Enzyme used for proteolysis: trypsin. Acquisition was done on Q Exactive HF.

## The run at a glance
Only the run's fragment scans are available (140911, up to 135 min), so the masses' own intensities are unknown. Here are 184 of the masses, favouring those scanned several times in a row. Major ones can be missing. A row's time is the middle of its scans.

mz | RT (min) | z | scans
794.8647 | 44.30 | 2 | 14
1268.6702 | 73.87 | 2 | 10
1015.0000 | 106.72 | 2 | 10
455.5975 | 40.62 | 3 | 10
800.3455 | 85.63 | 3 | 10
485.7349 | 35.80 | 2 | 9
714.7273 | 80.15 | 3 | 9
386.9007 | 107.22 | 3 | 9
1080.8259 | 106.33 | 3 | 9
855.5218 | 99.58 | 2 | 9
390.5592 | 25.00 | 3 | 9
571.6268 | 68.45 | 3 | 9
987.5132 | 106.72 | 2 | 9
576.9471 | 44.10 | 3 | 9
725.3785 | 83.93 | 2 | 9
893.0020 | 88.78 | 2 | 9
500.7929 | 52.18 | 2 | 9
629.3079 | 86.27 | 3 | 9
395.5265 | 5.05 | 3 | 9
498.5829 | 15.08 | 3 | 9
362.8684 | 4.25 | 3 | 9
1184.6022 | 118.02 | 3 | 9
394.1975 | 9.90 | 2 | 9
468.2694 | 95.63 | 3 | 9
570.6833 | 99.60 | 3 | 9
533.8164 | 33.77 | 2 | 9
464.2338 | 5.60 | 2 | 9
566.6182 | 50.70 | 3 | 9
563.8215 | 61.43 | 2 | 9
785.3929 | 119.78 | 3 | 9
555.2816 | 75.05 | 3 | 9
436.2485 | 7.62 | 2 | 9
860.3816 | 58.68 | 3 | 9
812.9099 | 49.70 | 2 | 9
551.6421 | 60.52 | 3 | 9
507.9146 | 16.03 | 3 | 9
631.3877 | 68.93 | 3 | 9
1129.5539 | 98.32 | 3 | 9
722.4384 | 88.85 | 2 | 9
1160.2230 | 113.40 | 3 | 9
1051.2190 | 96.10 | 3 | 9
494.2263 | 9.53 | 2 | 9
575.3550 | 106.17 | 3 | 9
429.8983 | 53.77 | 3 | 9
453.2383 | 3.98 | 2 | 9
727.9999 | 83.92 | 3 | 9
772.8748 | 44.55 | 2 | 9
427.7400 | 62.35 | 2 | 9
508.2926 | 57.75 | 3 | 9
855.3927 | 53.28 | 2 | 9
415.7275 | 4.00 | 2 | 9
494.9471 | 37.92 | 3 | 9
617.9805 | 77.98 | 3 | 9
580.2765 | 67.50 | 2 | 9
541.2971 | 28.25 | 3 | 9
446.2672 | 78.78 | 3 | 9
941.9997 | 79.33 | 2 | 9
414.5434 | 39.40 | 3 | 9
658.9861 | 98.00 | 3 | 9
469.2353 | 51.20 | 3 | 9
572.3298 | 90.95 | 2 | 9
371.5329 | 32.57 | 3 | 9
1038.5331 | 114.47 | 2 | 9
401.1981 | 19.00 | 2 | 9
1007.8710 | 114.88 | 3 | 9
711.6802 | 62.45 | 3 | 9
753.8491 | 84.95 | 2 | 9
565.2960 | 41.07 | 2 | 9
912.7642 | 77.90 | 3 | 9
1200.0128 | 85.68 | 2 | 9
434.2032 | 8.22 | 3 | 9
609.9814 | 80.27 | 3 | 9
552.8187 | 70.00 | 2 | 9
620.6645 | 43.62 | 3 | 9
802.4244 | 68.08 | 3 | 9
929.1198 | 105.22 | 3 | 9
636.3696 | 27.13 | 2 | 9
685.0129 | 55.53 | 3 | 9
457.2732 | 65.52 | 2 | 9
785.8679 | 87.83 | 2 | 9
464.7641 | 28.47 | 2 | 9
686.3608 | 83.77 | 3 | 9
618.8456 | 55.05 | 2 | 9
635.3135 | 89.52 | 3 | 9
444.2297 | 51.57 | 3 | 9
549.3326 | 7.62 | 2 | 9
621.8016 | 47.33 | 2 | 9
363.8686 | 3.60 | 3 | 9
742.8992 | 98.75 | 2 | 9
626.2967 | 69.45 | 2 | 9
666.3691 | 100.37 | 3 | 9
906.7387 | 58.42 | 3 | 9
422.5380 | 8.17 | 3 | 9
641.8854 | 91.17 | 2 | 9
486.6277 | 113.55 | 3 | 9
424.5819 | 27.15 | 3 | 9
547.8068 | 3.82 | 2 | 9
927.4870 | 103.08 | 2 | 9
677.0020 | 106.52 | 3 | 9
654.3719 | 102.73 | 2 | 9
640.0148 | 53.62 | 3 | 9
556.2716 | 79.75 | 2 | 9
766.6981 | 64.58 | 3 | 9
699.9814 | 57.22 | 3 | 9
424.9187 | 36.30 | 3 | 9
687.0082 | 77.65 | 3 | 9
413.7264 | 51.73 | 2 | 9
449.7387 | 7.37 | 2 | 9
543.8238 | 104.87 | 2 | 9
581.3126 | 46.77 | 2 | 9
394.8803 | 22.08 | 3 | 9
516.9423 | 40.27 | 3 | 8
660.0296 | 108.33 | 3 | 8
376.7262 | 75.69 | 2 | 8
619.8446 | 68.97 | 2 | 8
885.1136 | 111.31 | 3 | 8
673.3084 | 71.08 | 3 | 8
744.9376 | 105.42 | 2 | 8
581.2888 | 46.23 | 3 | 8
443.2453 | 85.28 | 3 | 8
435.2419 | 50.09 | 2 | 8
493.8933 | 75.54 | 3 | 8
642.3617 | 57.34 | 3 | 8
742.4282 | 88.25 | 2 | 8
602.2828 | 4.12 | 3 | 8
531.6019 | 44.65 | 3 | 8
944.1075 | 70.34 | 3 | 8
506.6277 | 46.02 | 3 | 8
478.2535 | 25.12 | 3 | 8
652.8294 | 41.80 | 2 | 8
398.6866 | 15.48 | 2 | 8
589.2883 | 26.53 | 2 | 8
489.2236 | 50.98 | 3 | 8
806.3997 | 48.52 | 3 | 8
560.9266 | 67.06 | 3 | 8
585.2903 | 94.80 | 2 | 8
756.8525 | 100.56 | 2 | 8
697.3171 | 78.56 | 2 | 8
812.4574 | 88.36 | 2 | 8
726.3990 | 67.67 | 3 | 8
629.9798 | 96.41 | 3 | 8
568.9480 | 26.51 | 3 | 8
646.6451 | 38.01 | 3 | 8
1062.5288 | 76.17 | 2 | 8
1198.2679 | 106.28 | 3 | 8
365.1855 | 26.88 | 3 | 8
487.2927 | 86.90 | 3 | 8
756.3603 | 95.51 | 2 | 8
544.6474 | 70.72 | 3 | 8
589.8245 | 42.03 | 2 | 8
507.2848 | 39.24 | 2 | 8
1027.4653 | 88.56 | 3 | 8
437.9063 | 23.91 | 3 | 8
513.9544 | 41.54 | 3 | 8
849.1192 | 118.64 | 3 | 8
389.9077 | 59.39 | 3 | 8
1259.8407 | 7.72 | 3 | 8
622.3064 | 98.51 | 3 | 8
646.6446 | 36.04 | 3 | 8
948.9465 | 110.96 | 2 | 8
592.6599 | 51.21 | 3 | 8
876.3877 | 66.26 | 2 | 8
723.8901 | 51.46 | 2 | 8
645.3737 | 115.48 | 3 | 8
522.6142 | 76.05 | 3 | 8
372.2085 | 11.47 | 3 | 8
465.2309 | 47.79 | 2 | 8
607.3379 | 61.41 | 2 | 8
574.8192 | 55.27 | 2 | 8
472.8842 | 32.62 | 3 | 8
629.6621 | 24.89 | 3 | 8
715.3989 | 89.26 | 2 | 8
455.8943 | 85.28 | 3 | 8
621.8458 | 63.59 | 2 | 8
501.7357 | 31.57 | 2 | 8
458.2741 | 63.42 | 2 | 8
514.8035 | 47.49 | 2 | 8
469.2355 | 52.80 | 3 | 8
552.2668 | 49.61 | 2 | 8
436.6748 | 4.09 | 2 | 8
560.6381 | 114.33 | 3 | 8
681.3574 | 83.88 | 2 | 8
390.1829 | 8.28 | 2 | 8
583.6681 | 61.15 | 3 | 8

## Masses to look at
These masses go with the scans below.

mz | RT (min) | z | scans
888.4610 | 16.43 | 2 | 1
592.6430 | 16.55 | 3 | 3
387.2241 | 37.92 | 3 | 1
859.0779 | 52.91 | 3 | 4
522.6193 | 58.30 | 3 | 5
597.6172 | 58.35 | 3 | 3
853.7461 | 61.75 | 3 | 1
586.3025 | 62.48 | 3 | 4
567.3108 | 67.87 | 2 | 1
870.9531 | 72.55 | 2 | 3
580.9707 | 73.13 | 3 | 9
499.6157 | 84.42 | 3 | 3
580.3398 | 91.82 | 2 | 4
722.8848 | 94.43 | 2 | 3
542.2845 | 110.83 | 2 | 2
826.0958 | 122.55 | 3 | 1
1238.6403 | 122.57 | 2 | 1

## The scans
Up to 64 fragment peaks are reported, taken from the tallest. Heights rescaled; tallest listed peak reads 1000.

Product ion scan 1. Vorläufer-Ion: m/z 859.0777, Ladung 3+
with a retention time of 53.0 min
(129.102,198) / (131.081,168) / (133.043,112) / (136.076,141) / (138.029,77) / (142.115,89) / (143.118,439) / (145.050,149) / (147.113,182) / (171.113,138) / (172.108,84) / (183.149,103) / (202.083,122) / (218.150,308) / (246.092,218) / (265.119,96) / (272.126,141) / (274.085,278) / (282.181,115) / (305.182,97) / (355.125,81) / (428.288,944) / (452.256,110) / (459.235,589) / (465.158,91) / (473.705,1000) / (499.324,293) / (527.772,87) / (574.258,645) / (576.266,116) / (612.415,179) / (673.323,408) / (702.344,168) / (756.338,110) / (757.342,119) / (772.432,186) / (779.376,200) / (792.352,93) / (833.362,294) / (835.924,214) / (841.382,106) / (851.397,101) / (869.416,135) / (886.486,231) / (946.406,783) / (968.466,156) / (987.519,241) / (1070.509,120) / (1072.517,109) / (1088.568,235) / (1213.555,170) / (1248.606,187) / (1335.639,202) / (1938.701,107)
Fragment assignments: y1-H2O 129.102 | C(cam) immonium 133.043 | Y immonium 136.076 | y1 147.113 | y2 218.150 | b2 265.119 | internal LAP 282.181 | y4 428.288 | y5 499.324 | b10-H2O^2+ 576.266 | y6 612.415 | b6 756.338 | y7 772.432 | b7-H2O 851.397 | b7 869.416 | y8 886.486 | b8 968.466 | y9 987.519 | y10 1088.568 | y11 1248.606 | y12 1335.639
Ranked matches:
1) YTKDM(ox)TIVSNASC(cam)TTNC(cam)LAPIAK, secure, 99%

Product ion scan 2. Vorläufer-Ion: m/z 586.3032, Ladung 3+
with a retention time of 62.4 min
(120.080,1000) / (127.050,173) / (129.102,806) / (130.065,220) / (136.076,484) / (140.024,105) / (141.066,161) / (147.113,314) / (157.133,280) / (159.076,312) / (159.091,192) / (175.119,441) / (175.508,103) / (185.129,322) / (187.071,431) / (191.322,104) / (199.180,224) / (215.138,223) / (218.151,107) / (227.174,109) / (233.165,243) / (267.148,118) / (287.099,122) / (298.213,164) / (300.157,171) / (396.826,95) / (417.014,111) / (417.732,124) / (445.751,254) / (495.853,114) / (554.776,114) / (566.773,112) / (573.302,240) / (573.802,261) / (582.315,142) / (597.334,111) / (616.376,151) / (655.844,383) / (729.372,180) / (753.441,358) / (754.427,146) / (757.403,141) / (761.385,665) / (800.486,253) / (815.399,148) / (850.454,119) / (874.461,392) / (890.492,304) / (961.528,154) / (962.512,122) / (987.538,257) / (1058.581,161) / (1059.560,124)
Fragment assignments: F immonium 120.080 | a2 159.076 | W immonium 159.091 | y1 175.119 | b2 187.071 | internal LT 215.138 | b3 300.157 | y7^2+ 445.751 | y9-H2O^2+ 573.302 | y9-NH3^2+ 573.802 | y9^2+ 582.315 | y5 616.376 | y10^2+ 655.844 | y11^2+ 729.372 | y6 753.441 | y13^2+ 850.454 | y7 890.492 | y8 961.528
Ranked matches:
1) GELFFW(ox)AHHQLTVR, probable, 90%

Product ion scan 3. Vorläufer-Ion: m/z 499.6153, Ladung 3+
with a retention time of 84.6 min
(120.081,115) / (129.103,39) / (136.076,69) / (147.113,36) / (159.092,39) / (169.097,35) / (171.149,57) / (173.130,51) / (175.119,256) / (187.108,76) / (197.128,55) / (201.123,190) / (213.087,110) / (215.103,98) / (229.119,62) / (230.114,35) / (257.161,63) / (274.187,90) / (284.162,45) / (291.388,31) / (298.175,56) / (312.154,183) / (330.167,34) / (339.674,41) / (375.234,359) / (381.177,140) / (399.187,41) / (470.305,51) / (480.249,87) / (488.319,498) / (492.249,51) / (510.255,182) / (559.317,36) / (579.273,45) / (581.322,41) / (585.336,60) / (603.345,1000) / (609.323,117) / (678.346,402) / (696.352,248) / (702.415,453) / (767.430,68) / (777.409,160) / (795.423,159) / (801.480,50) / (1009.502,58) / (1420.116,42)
Fragment assignments: internal VS-H2O 169.097 | internal TV-CO 173.130 | y1 175.119 | internal VS 187.108 | b2 197.128 | internal TV 201.123 | internal PD 213.087 | internal DV 215.103 | internal DL 229.119 | y2-NH3 257.161 | y2 274.187 | b3 298.175 | internal PDV 312.154 | internal DLT 330.167 | y3 375.234 | internal PDVS 399.187 | y4-H2O 470.305 | y4 488.319 | b5-H2O 492.249 | b5 510.255 | y5-H2O 585.336 | y5 603.345 | b6 609.323 | b7-H2O 678.346 | b7 696.352 | y6 702.415 | a8 767.430 | b8-H2O 777.409 | b8 795.423 | y7 801.480
Ranked matches:
1) VPTPDVSVVDLTVR, secure, 98%

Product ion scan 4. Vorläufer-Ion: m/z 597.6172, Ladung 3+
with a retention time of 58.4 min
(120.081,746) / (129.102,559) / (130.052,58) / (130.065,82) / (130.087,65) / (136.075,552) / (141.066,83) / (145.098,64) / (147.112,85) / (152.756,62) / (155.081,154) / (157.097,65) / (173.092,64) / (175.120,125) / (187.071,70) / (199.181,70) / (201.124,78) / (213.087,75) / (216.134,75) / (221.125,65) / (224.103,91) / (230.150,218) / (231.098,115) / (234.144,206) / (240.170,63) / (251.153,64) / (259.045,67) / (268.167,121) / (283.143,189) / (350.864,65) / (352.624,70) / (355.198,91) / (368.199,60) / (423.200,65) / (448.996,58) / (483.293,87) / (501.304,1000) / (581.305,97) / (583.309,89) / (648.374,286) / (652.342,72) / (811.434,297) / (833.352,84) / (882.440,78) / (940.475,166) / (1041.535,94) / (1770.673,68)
Fragment assignments: -
Ranked matches: unknown

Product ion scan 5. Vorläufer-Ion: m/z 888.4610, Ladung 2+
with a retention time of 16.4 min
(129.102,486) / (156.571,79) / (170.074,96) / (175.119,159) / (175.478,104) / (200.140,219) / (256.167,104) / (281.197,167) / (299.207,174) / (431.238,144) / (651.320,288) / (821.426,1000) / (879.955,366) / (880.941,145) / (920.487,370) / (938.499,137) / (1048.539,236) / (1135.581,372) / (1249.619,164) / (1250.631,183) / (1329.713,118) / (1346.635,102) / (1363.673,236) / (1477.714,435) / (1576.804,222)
Fragment assignments: y1 175.119 | b2 200.140 | b3-H2O 281.197 | b3 299.207 | y3 431.238 | y5 651.320 | y7 821.426 | p-NH3^2+ 879.955 | y8 920.487 | y9 1048.539 | y10 1135.581 | y11 1249.619 | y11 iso1 1250.631 | y12-NH3 1346.635 | y12 1363.673 | y13 1477.714
Ranked matches:
1) AKVNNNSQVGLGYQQR, secure, 99%

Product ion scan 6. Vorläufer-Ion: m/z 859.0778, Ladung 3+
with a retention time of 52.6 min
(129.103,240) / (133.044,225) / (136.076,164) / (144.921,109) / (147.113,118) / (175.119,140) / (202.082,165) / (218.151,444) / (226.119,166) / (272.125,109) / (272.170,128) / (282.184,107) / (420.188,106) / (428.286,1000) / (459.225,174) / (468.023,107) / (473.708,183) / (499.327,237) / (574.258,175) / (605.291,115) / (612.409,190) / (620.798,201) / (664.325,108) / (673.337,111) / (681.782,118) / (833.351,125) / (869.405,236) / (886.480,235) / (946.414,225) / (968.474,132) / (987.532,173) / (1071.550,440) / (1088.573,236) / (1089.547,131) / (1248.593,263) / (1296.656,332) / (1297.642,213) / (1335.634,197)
The same precursor as scan 1 and at about the same time. Recurring here: that scan's y4, y5, y6, y8, y9, y10, y11 and y12.
Fragment assignments: y1-H2O 129.103 | C(cam) immonium 133.044 | Y immonium 136.076 | y1 147.113 | internal SN 202.082 | y2 218.151 | internal LAP 282.184 | y4 428.286 | y5 499.327 | y6 612.409 | b11^2+ 620.798 | b12^2+ 664.325 | b7 869.405 | y8 886.480 | b8 968.474 | y9 987.532 | y10-NH3 1071.550 | y10 1088.573 | y11 1248.593 | y12 1335.634
Ranked matches:
1) YTKDM(ox)TIVSNASC(cam)TTNC(cam)LAPIAK, secure, 99%

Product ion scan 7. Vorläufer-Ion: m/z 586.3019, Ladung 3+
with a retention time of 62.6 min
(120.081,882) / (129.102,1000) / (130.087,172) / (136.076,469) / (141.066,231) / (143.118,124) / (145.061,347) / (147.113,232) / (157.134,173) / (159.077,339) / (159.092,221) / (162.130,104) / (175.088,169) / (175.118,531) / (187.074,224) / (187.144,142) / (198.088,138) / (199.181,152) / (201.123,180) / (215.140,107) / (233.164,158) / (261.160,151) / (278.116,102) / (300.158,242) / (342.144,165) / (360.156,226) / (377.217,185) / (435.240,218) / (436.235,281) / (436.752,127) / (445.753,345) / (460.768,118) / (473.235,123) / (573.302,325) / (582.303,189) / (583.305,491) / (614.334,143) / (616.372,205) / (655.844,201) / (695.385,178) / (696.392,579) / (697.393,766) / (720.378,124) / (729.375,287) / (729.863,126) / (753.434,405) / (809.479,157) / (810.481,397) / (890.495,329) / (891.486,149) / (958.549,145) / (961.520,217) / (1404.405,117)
Same precursor as scan 2 and at about the same time. Recurring here: scan 2's y5, y6, y7, y7^2+, y8, y9^2+, y10^2+ and y11^2+.
Fragment assignments: F immonium 120.081 | a2 159.077 | W immonium 159.092 | y1 175.118 | b2 187.074 | b3 300.158 | y6^2+ 377.217 | y7-H2O^2+ 436.752 | y7^2+ 445.753 | y9-H2O^2+ 573.302 | y9^2+ 582.303 | y5 616.372 | y10^2+ 655.844 | y11-H2O^2+ 720.378 | y11^2+ 729.375 | y6 753.434 | y7 890.495 | y8 961.520
Ranked matches:
1) GELFFW(ox)AHHQLTVR, probable, 90%

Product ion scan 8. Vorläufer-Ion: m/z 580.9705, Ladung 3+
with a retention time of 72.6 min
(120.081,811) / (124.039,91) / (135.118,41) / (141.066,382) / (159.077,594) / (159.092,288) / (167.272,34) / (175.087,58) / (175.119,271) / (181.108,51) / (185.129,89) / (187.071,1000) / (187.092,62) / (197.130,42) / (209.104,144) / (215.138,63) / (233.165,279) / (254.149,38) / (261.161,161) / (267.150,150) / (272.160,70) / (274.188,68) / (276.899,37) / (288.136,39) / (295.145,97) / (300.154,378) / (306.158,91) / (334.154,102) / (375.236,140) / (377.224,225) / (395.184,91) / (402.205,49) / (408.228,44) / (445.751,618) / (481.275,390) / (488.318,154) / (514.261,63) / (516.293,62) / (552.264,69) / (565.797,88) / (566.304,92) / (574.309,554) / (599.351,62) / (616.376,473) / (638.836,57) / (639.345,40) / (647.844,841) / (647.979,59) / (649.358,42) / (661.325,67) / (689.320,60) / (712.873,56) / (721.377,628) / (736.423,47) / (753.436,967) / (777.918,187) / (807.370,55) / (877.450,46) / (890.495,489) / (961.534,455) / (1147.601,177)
Compared with scan 7, this peptide measures about 15.99 Da lighter. Recurring here: that scan's b3, y1, y5, y6, y6^2+, y7, y7^2+ and y8. Shifted by that mass, divided by the ion's charge: scan 7's y9^2+ to 574.309, y10^2+ to 647.844, y11^2+ to 721.377.
Fragment assignments: F immonium 120.081 | a2 159.077 | W immonium 159.092 | y1 175.119 | internal AH-CO 181.108 | b2 187.071 | internal LT-H2O 197.130 | internal AH 209.104 | internal LT 215.138 | internal LF-CO 233.165 | internal LF 261.161 | internal FF-CO 267.150 | a3 272.160 | y2 274.188 | internal FF 295.145 | b3 300.154 | internal FW-CO 306.158 | internal FW 334.154 | y3 375.236 | y6^2+ 377.224 | internal WAH 395.184 | internal LFF 408.228 | y7^2+ 445.751 | y8^2+ 481.275 | y4 488.318 | internal FFWA 552.264 | y9-NH3^2+ 565.797 | y9-NH3^2+ iso1 566.304 | y9^2+ 574.309 | y5-NH3 599.351 | y5 616.376 | y10-H2O^2+ 638.836 | y10^2+ 647.844 | y11^2+ 721.377 | y6 753.436 | y12^2+ 777.918 | y7 890.495 | y8 961.534 | y9 1147.601
Ranked matches:
1) GELFFWAHHQLTVR, secure, 99%

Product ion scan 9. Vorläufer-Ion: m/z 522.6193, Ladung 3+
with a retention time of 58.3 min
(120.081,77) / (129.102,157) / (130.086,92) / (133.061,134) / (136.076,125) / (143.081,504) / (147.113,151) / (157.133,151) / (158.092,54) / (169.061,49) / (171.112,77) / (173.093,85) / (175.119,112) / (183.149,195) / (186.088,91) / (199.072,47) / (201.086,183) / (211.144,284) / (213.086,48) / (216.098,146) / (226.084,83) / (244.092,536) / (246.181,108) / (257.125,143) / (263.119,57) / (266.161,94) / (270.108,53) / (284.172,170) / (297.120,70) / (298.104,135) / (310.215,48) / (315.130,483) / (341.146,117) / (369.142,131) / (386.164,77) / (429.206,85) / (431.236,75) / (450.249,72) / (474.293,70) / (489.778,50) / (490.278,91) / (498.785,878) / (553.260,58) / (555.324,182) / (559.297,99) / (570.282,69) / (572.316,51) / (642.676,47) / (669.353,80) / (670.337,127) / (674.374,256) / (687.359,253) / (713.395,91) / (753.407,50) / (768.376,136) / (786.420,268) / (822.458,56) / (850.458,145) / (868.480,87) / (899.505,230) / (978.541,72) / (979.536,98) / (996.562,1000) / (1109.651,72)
Fragment assignments: F immonium 120.081 | y1-H2O 129.102 | y1-NH3 130.086 | b2 143.081 | y1 147.113 | internal AN-CO 158.092 | internal EA-CO 173.093 | internal LP-CO 183.149 | internal AN 186.088 | internal EA 201.086 | internal LP 211.144 | internal NE-CO 216.098 | internal NE-H2O 226.084 | internal NE 244.092 | b3 257.125 | y2-H2O 266.161 | y2 284.172 | internal ANE-H2O 297.120 | internal PLV 310.215 | internal ANE 315.130 | b4-NH3 369.142 | b4 386.164 | y3 431.236 | y8-NH3^2+ 490.278 | y8^2+ 498.785 | b6-NH3 553.260 | y9^2+ 555.324 | y4 559.297 | b6 570.282 | y5-NH3 670.337 | y5 687.359 | internal PLVQQF 713.395 | y6 786.420 | y7 899.505 | y8-NH3 979.536 | y8 996.562 | y9 1109.651
Ranked matches:
1) AANEALPLVQQFHK, secure, 99%

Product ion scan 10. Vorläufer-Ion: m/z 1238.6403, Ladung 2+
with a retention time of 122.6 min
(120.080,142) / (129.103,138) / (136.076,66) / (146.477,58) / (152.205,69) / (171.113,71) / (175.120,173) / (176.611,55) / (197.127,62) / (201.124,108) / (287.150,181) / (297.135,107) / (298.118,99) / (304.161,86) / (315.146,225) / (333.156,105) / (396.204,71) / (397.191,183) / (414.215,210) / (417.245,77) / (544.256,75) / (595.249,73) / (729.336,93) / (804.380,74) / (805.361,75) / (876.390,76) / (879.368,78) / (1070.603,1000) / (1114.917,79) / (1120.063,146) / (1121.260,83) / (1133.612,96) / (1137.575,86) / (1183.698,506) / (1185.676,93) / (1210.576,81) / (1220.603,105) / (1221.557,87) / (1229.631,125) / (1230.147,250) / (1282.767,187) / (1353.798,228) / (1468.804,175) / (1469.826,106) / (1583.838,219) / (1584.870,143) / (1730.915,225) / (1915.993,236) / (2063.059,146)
Fragment assignments: F immonium 120.080 | internal AV 171.113 | y1 175.120 | a2 287.150 | b2-H2O 297.135 | b2-NH3 298.118 | y2 304.161 | b2 315.146 | internal FGQ 333.156 | b3-H2O 396.204 | b3-NH3 397.191 | b3 414.215 | y3 417.245 | b4-NH3 544.256 | b6-NH3 729.336 | b7-NH3 876.390 | y9 1070.603 | y10 1183.698 | p-H2O^2+ 1229.631 | y11 1282.767 | y12 1353.798 | y13 1468.804 | y14 1583.838 | y15 1730.915 | y17 1915.993 | y18 2063.059
Ranked matches:
1) QWVFGQFDDAVLPAC(cam)VLLLER, secure, 99%

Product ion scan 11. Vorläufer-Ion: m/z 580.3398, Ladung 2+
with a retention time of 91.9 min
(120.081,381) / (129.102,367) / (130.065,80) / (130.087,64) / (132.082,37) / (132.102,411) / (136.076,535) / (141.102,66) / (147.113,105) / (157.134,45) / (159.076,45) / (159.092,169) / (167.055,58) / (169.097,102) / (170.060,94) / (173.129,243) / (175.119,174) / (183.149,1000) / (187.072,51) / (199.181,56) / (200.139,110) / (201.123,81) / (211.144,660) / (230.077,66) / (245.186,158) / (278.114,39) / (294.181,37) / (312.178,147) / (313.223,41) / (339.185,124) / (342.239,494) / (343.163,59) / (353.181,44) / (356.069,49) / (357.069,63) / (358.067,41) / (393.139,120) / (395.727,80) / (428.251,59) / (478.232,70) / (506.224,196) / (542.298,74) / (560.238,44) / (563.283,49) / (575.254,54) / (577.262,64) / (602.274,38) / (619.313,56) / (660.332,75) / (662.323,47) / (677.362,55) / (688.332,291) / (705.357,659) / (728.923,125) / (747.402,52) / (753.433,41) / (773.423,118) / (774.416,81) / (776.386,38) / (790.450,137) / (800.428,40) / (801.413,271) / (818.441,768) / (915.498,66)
Fragment assignments: y1 132.102 | Y immonium 136.076 | b2 200.139 | y2 245.186 | b3 313.223 | y3 342.239 | internal IDN 343.163 | b6^2+ 353.181 | internal DNY 393.139 | b4 428.251 | internal IDNY 506.224 | b5 542.298 | a6 677.362 | b6-NH3 688.332 | b6 705.357 | a7 790.450 | b7-H2O 800.428 | b7-NH3 801.413 | b7 818.441 | b8 915.498
Ranked matches:
1) AKIDNYIPIL, secure, 98%

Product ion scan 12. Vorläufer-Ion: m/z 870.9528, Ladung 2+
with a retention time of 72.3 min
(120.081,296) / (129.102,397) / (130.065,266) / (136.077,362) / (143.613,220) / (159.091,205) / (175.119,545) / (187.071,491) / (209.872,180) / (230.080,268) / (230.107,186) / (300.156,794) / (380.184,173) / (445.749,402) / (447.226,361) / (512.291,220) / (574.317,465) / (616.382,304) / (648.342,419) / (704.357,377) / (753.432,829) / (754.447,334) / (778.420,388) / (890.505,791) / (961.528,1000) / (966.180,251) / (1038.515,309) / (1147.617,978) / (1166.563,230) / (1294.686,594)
Same neutral mass as scan 8, in a different charge state and at about the same time. Recurring here: scan 8's y1, y5, y6, y7, y7^2+, y8, y9 and y9^2+.
Fragment assignments: F immonium 120.081 | W immonium 159.091 | y1 175.119 | b2 187.071 | b3 300.156 | y7^2+ 445.749 | b4 447.226 | y9^2+ 574.317 | y5 616.382 | y6 753.432 | y7 890.505 | y8 961.528 | y9 1147.617 | y10 1294.686
Ranked matches:
1) GELFFWAHHQLTVR, secure, 99%

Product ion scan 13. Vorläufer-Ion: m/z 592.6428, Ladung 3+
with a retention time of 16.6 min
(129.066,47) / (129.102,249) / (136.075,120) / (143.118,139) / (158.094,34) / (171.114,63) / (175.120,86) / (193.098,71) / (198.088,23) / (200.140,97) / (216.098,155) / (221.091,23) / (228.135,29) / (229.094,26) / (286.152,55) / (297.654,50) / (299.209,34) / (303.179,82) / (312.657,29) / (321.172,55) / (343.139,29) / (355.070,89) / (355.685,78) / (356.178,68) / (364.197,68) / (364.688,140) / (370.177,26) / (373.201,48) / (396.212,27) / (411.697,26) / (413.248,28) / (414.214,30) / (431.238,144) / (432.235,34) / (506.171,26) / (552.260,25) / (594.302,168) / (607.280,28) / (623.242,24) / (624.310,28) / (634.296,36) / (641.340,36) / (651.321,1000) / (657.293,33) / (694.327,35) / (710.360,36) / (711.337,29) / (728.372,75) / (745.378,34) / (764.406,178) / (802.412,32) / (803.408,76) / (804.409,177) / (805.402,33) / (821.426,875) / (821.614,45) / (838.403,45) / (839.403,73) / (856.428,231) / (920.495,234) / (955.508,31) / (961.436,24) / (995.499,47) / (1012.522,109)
Same neutral mass as scan 5, in a different charge state and at about the same time. Shared peaks include that scan's b2, b3, y1, y3, y5, y7 and y8.
Fragment assignments: Y immonium 136.075 | internal GL-CO 143.118 | y1-NH3 158.094 | internal GL 171.114 | y1 175.120 | internal GY-CO 193.098 | internal SQ-H2O 198.088 | b2 200.140 | internal SQ 216.098 | internal GY 221.091 | internal QV 228.135 | internal NN 229.094 | y2-NH3 286.152 | y4^2+ 297.654 | b3 299.209 | y2 303.179 | b6-NH3^2+ 312.657 | b6^2+ 321.172 | internal NNN 343.139 | b7-H2O^2+ 355.685 | b7-NH3^2+ 356.178 | b7^2+ 364.688 | b4 413.248 | y3-NH3 414.214 | y3 431.238 | y4 594.302 | b6-NH3 624.310 | y5-NH3 634.296 | b6 641.340 | y5 651.321 | b7-H2O 710.360 | b7-NH3 711.337 | b7 728.372 | y6 764.406 | y7-NH3 804.409 | y7 821.426 | b8-NH3 839.403 | b8 856.428 | y8 920.495 | b9 955.508 | b10-NH3 995.499 | b10 1012.522
Ranked matches:
1) AKVNNNSQVGLGYQQR, secure, 98%

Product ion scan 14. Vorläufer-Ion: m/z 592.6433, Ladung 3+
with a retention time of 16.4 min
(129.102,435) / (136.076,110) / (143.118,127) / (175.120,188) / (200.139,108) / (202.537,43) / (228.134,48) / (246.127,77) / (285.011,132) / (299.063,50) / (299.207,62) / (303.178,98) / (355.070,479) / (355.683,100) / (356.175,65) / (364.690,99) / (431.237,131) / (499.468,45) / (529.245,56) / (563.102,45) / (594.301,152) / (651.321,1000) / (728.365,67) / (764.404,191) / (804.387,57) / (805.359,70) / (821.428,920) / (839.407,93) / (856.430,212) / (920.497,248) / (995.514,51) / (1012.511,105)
Same neutral mass as scan 5, in a different charge state and at about the same time. Shared peaks include scan 5's b2, b3, y1, y3, y5, y7 and y8.
Fragment assignments: Y immonium 136.076 | y1 175.120 | b2 200.139 | internal QV 228.134 | b3 299.207 | y2 303.178 | b7-H2O^2+ 355.683 | b7-NH3^2+ 356.175 | b7^2+ 364.690 | y3 431.237 | y4 594.301 | y5 651.321 | b7 728.365 | y6 764.404 | y7 821.428 | b8-NH3 839.407 | b8 856.430 | y8 920.497 | b10 1012.511
Ranked matches:
1) AKVNNNSQVGLGYQQR, secure, 99%

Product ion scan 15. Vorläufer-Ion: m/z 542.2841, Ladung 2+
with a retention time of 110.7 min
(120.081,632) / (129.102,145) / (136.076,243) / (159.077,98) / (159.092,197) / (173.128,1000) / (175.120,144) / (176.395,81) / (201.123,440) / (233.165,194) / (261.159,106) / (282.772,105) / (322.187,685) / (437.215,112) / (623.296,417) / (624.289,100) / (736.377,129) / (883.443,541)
Fragment assignments: F immonium 120.081 | W immonium 159.092 | a2 173.128 | y1 175.120 | b2 201.123 | internal IF-CO 233.165 | internal IF 261.159 | y2 322.187 | y3 437.215 | y4 623.296 | y5 736.377 | y6 883.443
Ranked matches:
1) SIFIWDFR, secure, 98%

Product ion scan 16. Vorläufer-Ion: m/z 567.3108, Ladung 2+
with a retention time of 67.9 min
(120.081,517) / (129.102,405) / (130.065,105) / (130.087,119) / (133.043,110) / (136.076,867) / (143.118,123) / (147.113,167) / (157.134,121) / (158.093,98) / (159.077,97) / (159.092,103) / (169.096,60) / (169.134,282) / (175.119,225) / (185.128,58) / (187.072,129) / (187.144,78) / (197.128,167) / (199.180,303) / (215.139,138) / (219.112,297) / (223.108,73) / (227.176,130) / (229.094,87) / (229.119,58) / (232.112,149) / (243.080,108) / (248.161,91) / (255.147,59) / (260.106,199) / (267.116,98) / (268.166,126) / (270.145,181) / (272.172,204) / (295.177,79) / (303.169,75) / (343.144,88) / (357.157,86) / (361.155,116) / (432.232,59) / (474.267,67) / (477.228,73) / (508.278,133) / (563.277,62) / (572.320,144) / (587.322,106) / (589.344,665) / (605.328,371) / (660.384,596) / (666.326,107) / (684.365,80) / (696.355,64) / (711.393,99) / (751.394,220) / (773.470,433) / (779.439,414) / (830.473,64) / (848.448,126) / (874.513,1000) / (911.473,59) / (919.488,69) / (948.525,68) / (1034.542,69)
Fragment assignments: F immonium 120.081 | C(cam) immonium 133.043 | y1-NH3 158.093 | y1 175.119 | a2 232.112 | b2 260.106 | internal PGL 268.166 | y5^2+ 295.177 | b3-H2O 343.144 | b3 361.155 | y5-NH3 572.320 | y5 589.344 | y6 660.384 | y7 773.470 | y8 874.513 | y9 1034.542
Ranked matches:
1) VC(cam)TIAPGLFR, secure, 98%

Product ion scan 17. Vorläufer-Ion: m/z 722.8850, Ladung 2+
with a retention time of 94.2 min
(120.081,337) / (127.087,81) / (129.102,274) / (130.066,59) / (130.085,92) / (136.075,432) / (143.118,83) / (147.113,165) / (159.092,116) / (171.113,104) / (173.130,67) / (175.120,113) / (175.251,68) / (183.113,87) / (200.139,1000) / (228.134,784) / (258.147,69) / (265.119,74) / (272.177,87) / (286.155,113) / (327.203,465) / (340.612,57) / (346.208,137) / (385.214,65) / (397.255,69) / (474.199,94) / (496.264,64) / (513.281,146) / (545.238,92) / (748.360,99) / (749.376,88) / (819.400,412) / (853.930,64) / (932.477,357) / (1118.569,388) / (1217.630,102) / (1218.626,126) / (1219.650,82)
Fragment assignments: y1-H2O 129.102 | y1-NH3 130.085 | internal VA-CO 143.118 | y1 147.113 | W immonium 159.092 | internal VA 171.113 | a2 200.139 | b2 228.134 | y2-NH3 258.147 | internal VW 286.155 | b3 327.203 | y3 346.208 | internal AE(me)C(cam)V 474.199 | b4 513.281 | y6 748.360 | y7 819.400 | y8 932.477 | y9 1118.569 | y10 1217.630 | y10 iso1 1218.626
Ranked matches:
1) NIVWIAE(me)C(cam)VAQK, probable, 85%
2) another sequence or form, outside chance, 15%

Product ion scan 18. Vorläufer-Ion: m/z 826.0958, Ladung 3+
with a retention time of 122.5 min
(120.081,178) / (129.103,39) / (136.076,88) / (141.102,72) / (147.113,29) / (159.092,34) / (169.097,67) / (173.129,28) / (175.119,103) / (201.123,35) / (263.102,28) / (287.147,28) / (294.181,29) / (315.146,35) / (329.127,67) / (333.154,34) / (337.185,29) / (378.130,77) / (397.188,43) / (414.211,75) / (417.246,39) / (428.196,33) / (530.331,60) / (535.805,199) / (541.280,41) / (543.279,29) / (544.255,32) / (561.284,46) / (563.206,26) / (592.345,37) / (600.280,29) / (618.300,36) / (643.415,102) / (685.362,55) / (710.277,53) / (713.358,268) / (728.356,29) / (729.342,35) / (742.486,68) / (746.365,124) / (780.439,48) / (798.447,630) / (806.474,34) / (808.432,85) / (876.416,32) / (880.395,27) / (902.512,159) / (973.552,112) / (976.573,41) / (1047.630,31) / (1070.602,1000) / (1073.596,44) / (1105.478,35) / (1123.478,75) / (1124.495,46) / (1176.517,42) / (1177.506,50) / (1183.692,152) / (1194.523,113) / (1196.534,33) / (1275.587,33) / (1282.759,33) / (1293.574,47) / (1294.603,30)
The same neutral mass as scan 10, at another charge and at about the same time. The peaks in common include that scan's b2, b3, y1, y3, y9, y10 and y11.
Fragment assignments: F immonium 120.081 | internal PA-CO 141.102 | W immonium 159.092 | internal PA 169.097 | y1 175.119 | internal FD 263.102 | a2 287.147 | b2 315.146 | internal PAC(cam) 329.127 | internal FGQ 333.154 | internal FDD 378.130 | b3-NH3 397.188 | b3 414.211 | y3 417.246 | internal PAC(cam)V 428.196 | y4 530.331 | y9^2+ 535.805 | internal PAC(cam)VL 541.280 | b4-H2O 543.279 | b4-NH3 544.255 | b4 561.284 | y10^2+ 592.345 | b5 618.300 | y5 643.415 | b6-H2O 728.356 | b6-NH3 729.342 | y6 742.486 | b6 746.365 | b7-NH3 876.416 | y7 902.512 | y8 973.552 | y9 1070.602 | b9-H2O 1105.478 | b9 1123.478 | b10-H2O 1176.517 | b10-NH3 1177.506 | y10 1183.692 | b10 1194.523 | b11-H2O 1275.587 | y11 1282.759 | b11 1293.574
Ranked matches:
1) QWVFGQFDDAVLPAC(cam)VLLLER, secure, 99%

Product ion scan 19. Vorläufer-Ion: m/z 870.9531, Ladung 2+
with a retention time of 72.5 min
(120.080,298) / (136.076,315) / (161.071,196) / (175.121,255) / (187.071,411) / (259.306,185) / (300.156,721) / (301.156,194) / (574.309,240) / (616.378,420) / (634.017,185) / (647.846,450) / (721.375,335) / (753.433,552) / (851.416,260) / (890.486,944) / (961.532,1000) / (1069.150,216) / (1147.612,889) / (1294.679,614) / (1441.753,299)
Same precursor as scan 12 and at about the same time. Recurring here: scan 12's y1, y5, y6, y7, y8, y9, y9^2+ and y10.
Fragment assignments: F immonium 120.080 | y1 175.121 | b2 187.071 | b3 300.156 | y9^2+ 574.309 | y5 616.378 | y10^2+ 647.846 | y11^2+ 721.375 | y6 753.433 | b7 851.416 | y7 890.486 | y8 961.532 | y9 1147.612 | y10 1294.679 | y11 1441.753
Ranked matches:
1) GELFFWAHHQLTVR, secure, 99%

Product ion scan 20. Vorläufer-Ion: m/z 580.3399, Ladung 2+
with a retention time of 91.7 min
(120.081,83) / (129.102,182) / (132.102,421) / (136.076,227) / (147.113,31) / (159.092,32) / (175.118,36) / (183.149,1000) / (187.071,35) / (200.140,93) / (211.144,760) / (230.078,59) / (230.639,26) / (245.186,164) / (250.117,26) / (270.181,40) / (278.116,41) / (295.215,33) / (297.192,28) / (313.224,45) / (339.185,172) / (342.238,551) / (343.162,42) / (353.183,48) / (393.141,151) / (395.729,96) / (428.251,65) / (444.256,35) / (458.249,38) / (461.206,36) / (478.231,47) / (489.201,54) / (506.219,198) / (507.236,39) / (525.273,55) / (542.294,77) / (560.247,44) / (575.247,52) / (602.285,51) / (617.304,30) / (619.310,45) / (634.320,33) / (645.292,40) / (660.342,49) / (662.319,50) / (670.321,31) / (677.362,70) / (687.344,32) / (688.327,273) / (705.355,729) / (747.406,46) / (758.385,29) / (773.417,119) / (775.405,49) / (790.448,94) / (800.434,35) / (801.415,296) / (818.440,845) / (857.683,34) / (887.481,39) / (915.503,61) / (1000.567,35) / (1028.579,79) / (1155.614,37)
The same precursor as scan 11 and at about the same time. The peaks in common include that scan's b5, b6, b6^2+, b7, b8, y1, y2 and y3.
Fragment assignments: y1 132.102 | Y immonium 136.076 | internal IP-CO 183.149 | b2 200.140 | internal IP 211.144 | internal DN 230.078 | y2 245.186 | internal NY-CO 250.117 | internal NY 278.116 | b3-H2O 295.215 | b3 313.224 | y3 342.238 | internal IDN 343.162 | b6^2+ 353.183 | internal DNY 393.141 | b4 428.251 | b8^2+ 458.249 | b5-NH3 525.273 | b5 542.294 | a6 677.362 | b6-H2O 687.344 | b6-NH3 688.327 | b6 705.355 | a7 790.448 | b7-H2O 800.434 | b7-NH3 801.415 | b7 818.440 | b8 915.503 | b9 1028.579
Ranked matches:
1) AKIDNYIPIL, secure, 99%

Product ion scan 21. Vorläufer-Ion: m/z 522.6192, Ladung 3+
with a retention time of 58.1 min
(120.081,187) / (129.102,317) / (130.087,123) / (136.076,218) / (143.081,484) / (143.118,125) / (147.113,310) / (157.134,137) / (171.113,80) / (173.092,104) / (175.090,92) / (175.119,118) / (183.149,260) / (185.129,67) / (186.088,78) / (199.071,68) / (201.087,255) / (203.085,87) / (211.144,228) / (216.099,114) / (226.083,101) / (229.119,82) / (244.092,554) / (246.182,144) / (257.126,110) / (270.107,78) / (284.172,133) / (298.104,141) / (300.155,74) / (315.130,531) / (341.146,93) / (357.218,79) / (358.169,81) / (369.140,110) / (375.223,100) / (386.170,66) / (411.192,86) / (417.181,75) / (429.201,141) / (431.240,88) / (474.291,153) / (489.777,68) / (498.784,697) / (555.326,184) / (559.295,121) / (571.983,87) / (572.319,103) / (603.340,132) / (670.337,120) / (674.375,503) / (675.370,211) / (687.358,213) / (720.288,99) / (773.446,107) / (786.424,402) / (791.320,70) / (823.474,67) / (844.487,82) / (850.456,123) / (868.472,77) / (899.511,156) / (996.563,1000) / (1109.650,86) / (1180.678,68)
The same precursor as scan 9 and at about the same time. Shared peaks include that scan's y4, y5, y6, y7, y8, y8^2+, y9 and y9^2+.
Fragment assignments: F immonium 120.081 | y1-H2O 129.102 | y1-NH3 130.087 | b2 143.081 | y1 147.113 | internal AL-CO 157.134 | internal EA-CO 173.092 | internal LP-CO 183.149 | internal AL 185.129 | internal AN 186.088 | internal EA 201.087 | internal LP 211.144 | internal NE-CO 216.099 | internal NE-H2O 226.083 | internal NE 244.092 | b3 257.126 | y2 284.172 | internal ANE 315.130 | b4-NH3 369.140 | b4 386.170 | y3 431.240 | y8^2+ 498.784 | y9^2+ 555.326 | y4 559.295 | y5-NH3 670.337 | y5 687.358 | y6 786.424 | y7 899.511 | y8 996.563 | y9 1109.650 | y10 1180.678
Ranked matches:
1) AANEALPLVQQFHK, secure, 99%

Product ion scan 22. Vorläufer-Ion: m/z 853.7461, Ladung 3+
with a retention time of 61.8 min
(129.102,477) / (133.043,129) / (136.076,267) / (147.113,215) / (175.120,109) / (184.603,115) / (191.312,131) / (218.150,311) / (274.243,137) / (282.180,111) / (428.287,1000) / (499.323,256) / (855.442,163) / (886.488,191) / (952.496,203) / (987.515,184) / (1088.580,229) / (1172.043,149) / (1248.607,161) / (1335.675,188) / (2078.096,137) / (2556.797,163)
Against scan 1, the neutral mass is about 15.99 Da lighter. Recurring here: scan 1's y1, y2, y4, y5, y8, y10 and y11.
Fragment assignments: y1-H2O 129.102 | C(cam) immonium 133.043 | Y immonium 136.076 | y1 147.113 | y2 218.150 | internal LAP 282.180 | y4 428.287 | y5 499.323 | y8 886.488 | y10 1088.580 | y11 1248.607
Ranked matches:
1) YTKDMTIVSNASC(cam)TTNC(cam)LAPIAK, probable, 90%

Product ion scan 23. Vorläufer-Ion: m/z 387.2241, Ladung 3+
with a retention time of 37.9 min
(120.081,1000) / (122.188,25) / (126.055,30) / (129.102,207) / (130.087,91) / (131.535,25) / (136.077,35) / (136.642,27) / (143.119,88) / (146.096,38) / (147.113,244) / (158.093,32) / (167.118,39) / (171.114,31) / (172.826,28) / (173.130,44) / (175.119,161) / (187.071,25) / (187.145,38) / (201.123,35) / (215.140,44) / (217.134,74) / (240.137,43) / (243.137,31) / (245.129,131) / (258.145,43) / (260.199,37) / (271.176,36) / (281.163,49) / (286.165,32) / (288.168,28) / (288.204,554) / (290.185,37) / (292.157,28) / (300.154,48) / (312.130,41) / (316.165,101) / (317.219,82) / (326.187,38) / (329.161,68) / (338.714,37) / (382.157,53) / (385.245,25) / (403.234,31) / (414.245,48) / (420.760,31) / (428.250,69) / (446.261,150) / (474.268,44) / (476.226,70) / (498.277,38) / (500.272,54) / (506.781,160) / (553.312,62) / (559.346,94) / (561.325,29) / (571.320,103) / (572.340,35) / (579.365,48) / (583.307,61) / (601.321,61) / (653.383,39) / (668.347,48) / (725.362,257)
Fragment assignments: y1-H2O 129.102 | y1-NH3 130.087 | y1 147.113 | b2-H2O 240.137 | b2 258.145 | y2 260.199 | b5-H2O^2+ 292.157 | internal LEG 300.154 | y3 317.219 | y4-H2O 428.250 | y4 446.261 | b9-H2O^2+ 498.277 | b4 500.272 | y5 559.346 | b5-H2O 583.307 | b5 601.321
Ranked matches:
1) KEELTLEGIK, secure, 99%

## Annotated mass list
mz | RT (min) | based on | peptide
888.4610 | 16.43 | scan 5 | AKVNNNSQVGLGYQQR
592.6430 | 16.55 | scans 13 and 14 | AKVNNNSQVGLGYQQR
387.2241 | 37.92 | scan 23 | KEELTLEGIK
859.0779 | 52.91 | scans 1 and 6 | YTKDM(ox)TIVSNASC(cam)TTNC(cam)LAPIAK
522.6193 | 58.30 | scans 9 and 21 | AANEALPLVQQFHK
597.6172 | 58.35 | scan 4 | no label
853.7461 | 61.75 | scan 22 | YTKDMTIVSNASC(cam)TTNC(cam)LAPIAK
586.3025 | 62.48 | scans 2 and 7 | GELFFW(ox)AHHQLTVR
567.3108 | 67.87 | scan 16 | VC(cam)TIAPGLFR
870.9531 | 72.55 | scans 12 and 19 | GELFFWAHHQLTVR
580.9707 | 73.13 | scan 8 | GELFFWAHHQLTVR
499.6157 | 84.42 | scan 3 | VPTPDVSVVDLTVR
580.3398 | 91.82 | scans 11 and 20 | AKIDNYIPIL
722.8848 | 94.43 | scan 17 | NIVWIAE(me)C(cam)VAQK
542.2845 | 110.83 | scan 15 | SIFIWDFR
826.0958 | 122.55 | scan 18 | QWVFGQFDDAVLPAC(cam)VLLLER
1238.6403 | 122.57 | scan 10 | QWVFGQFDDAVLPAC(cam)VLLLER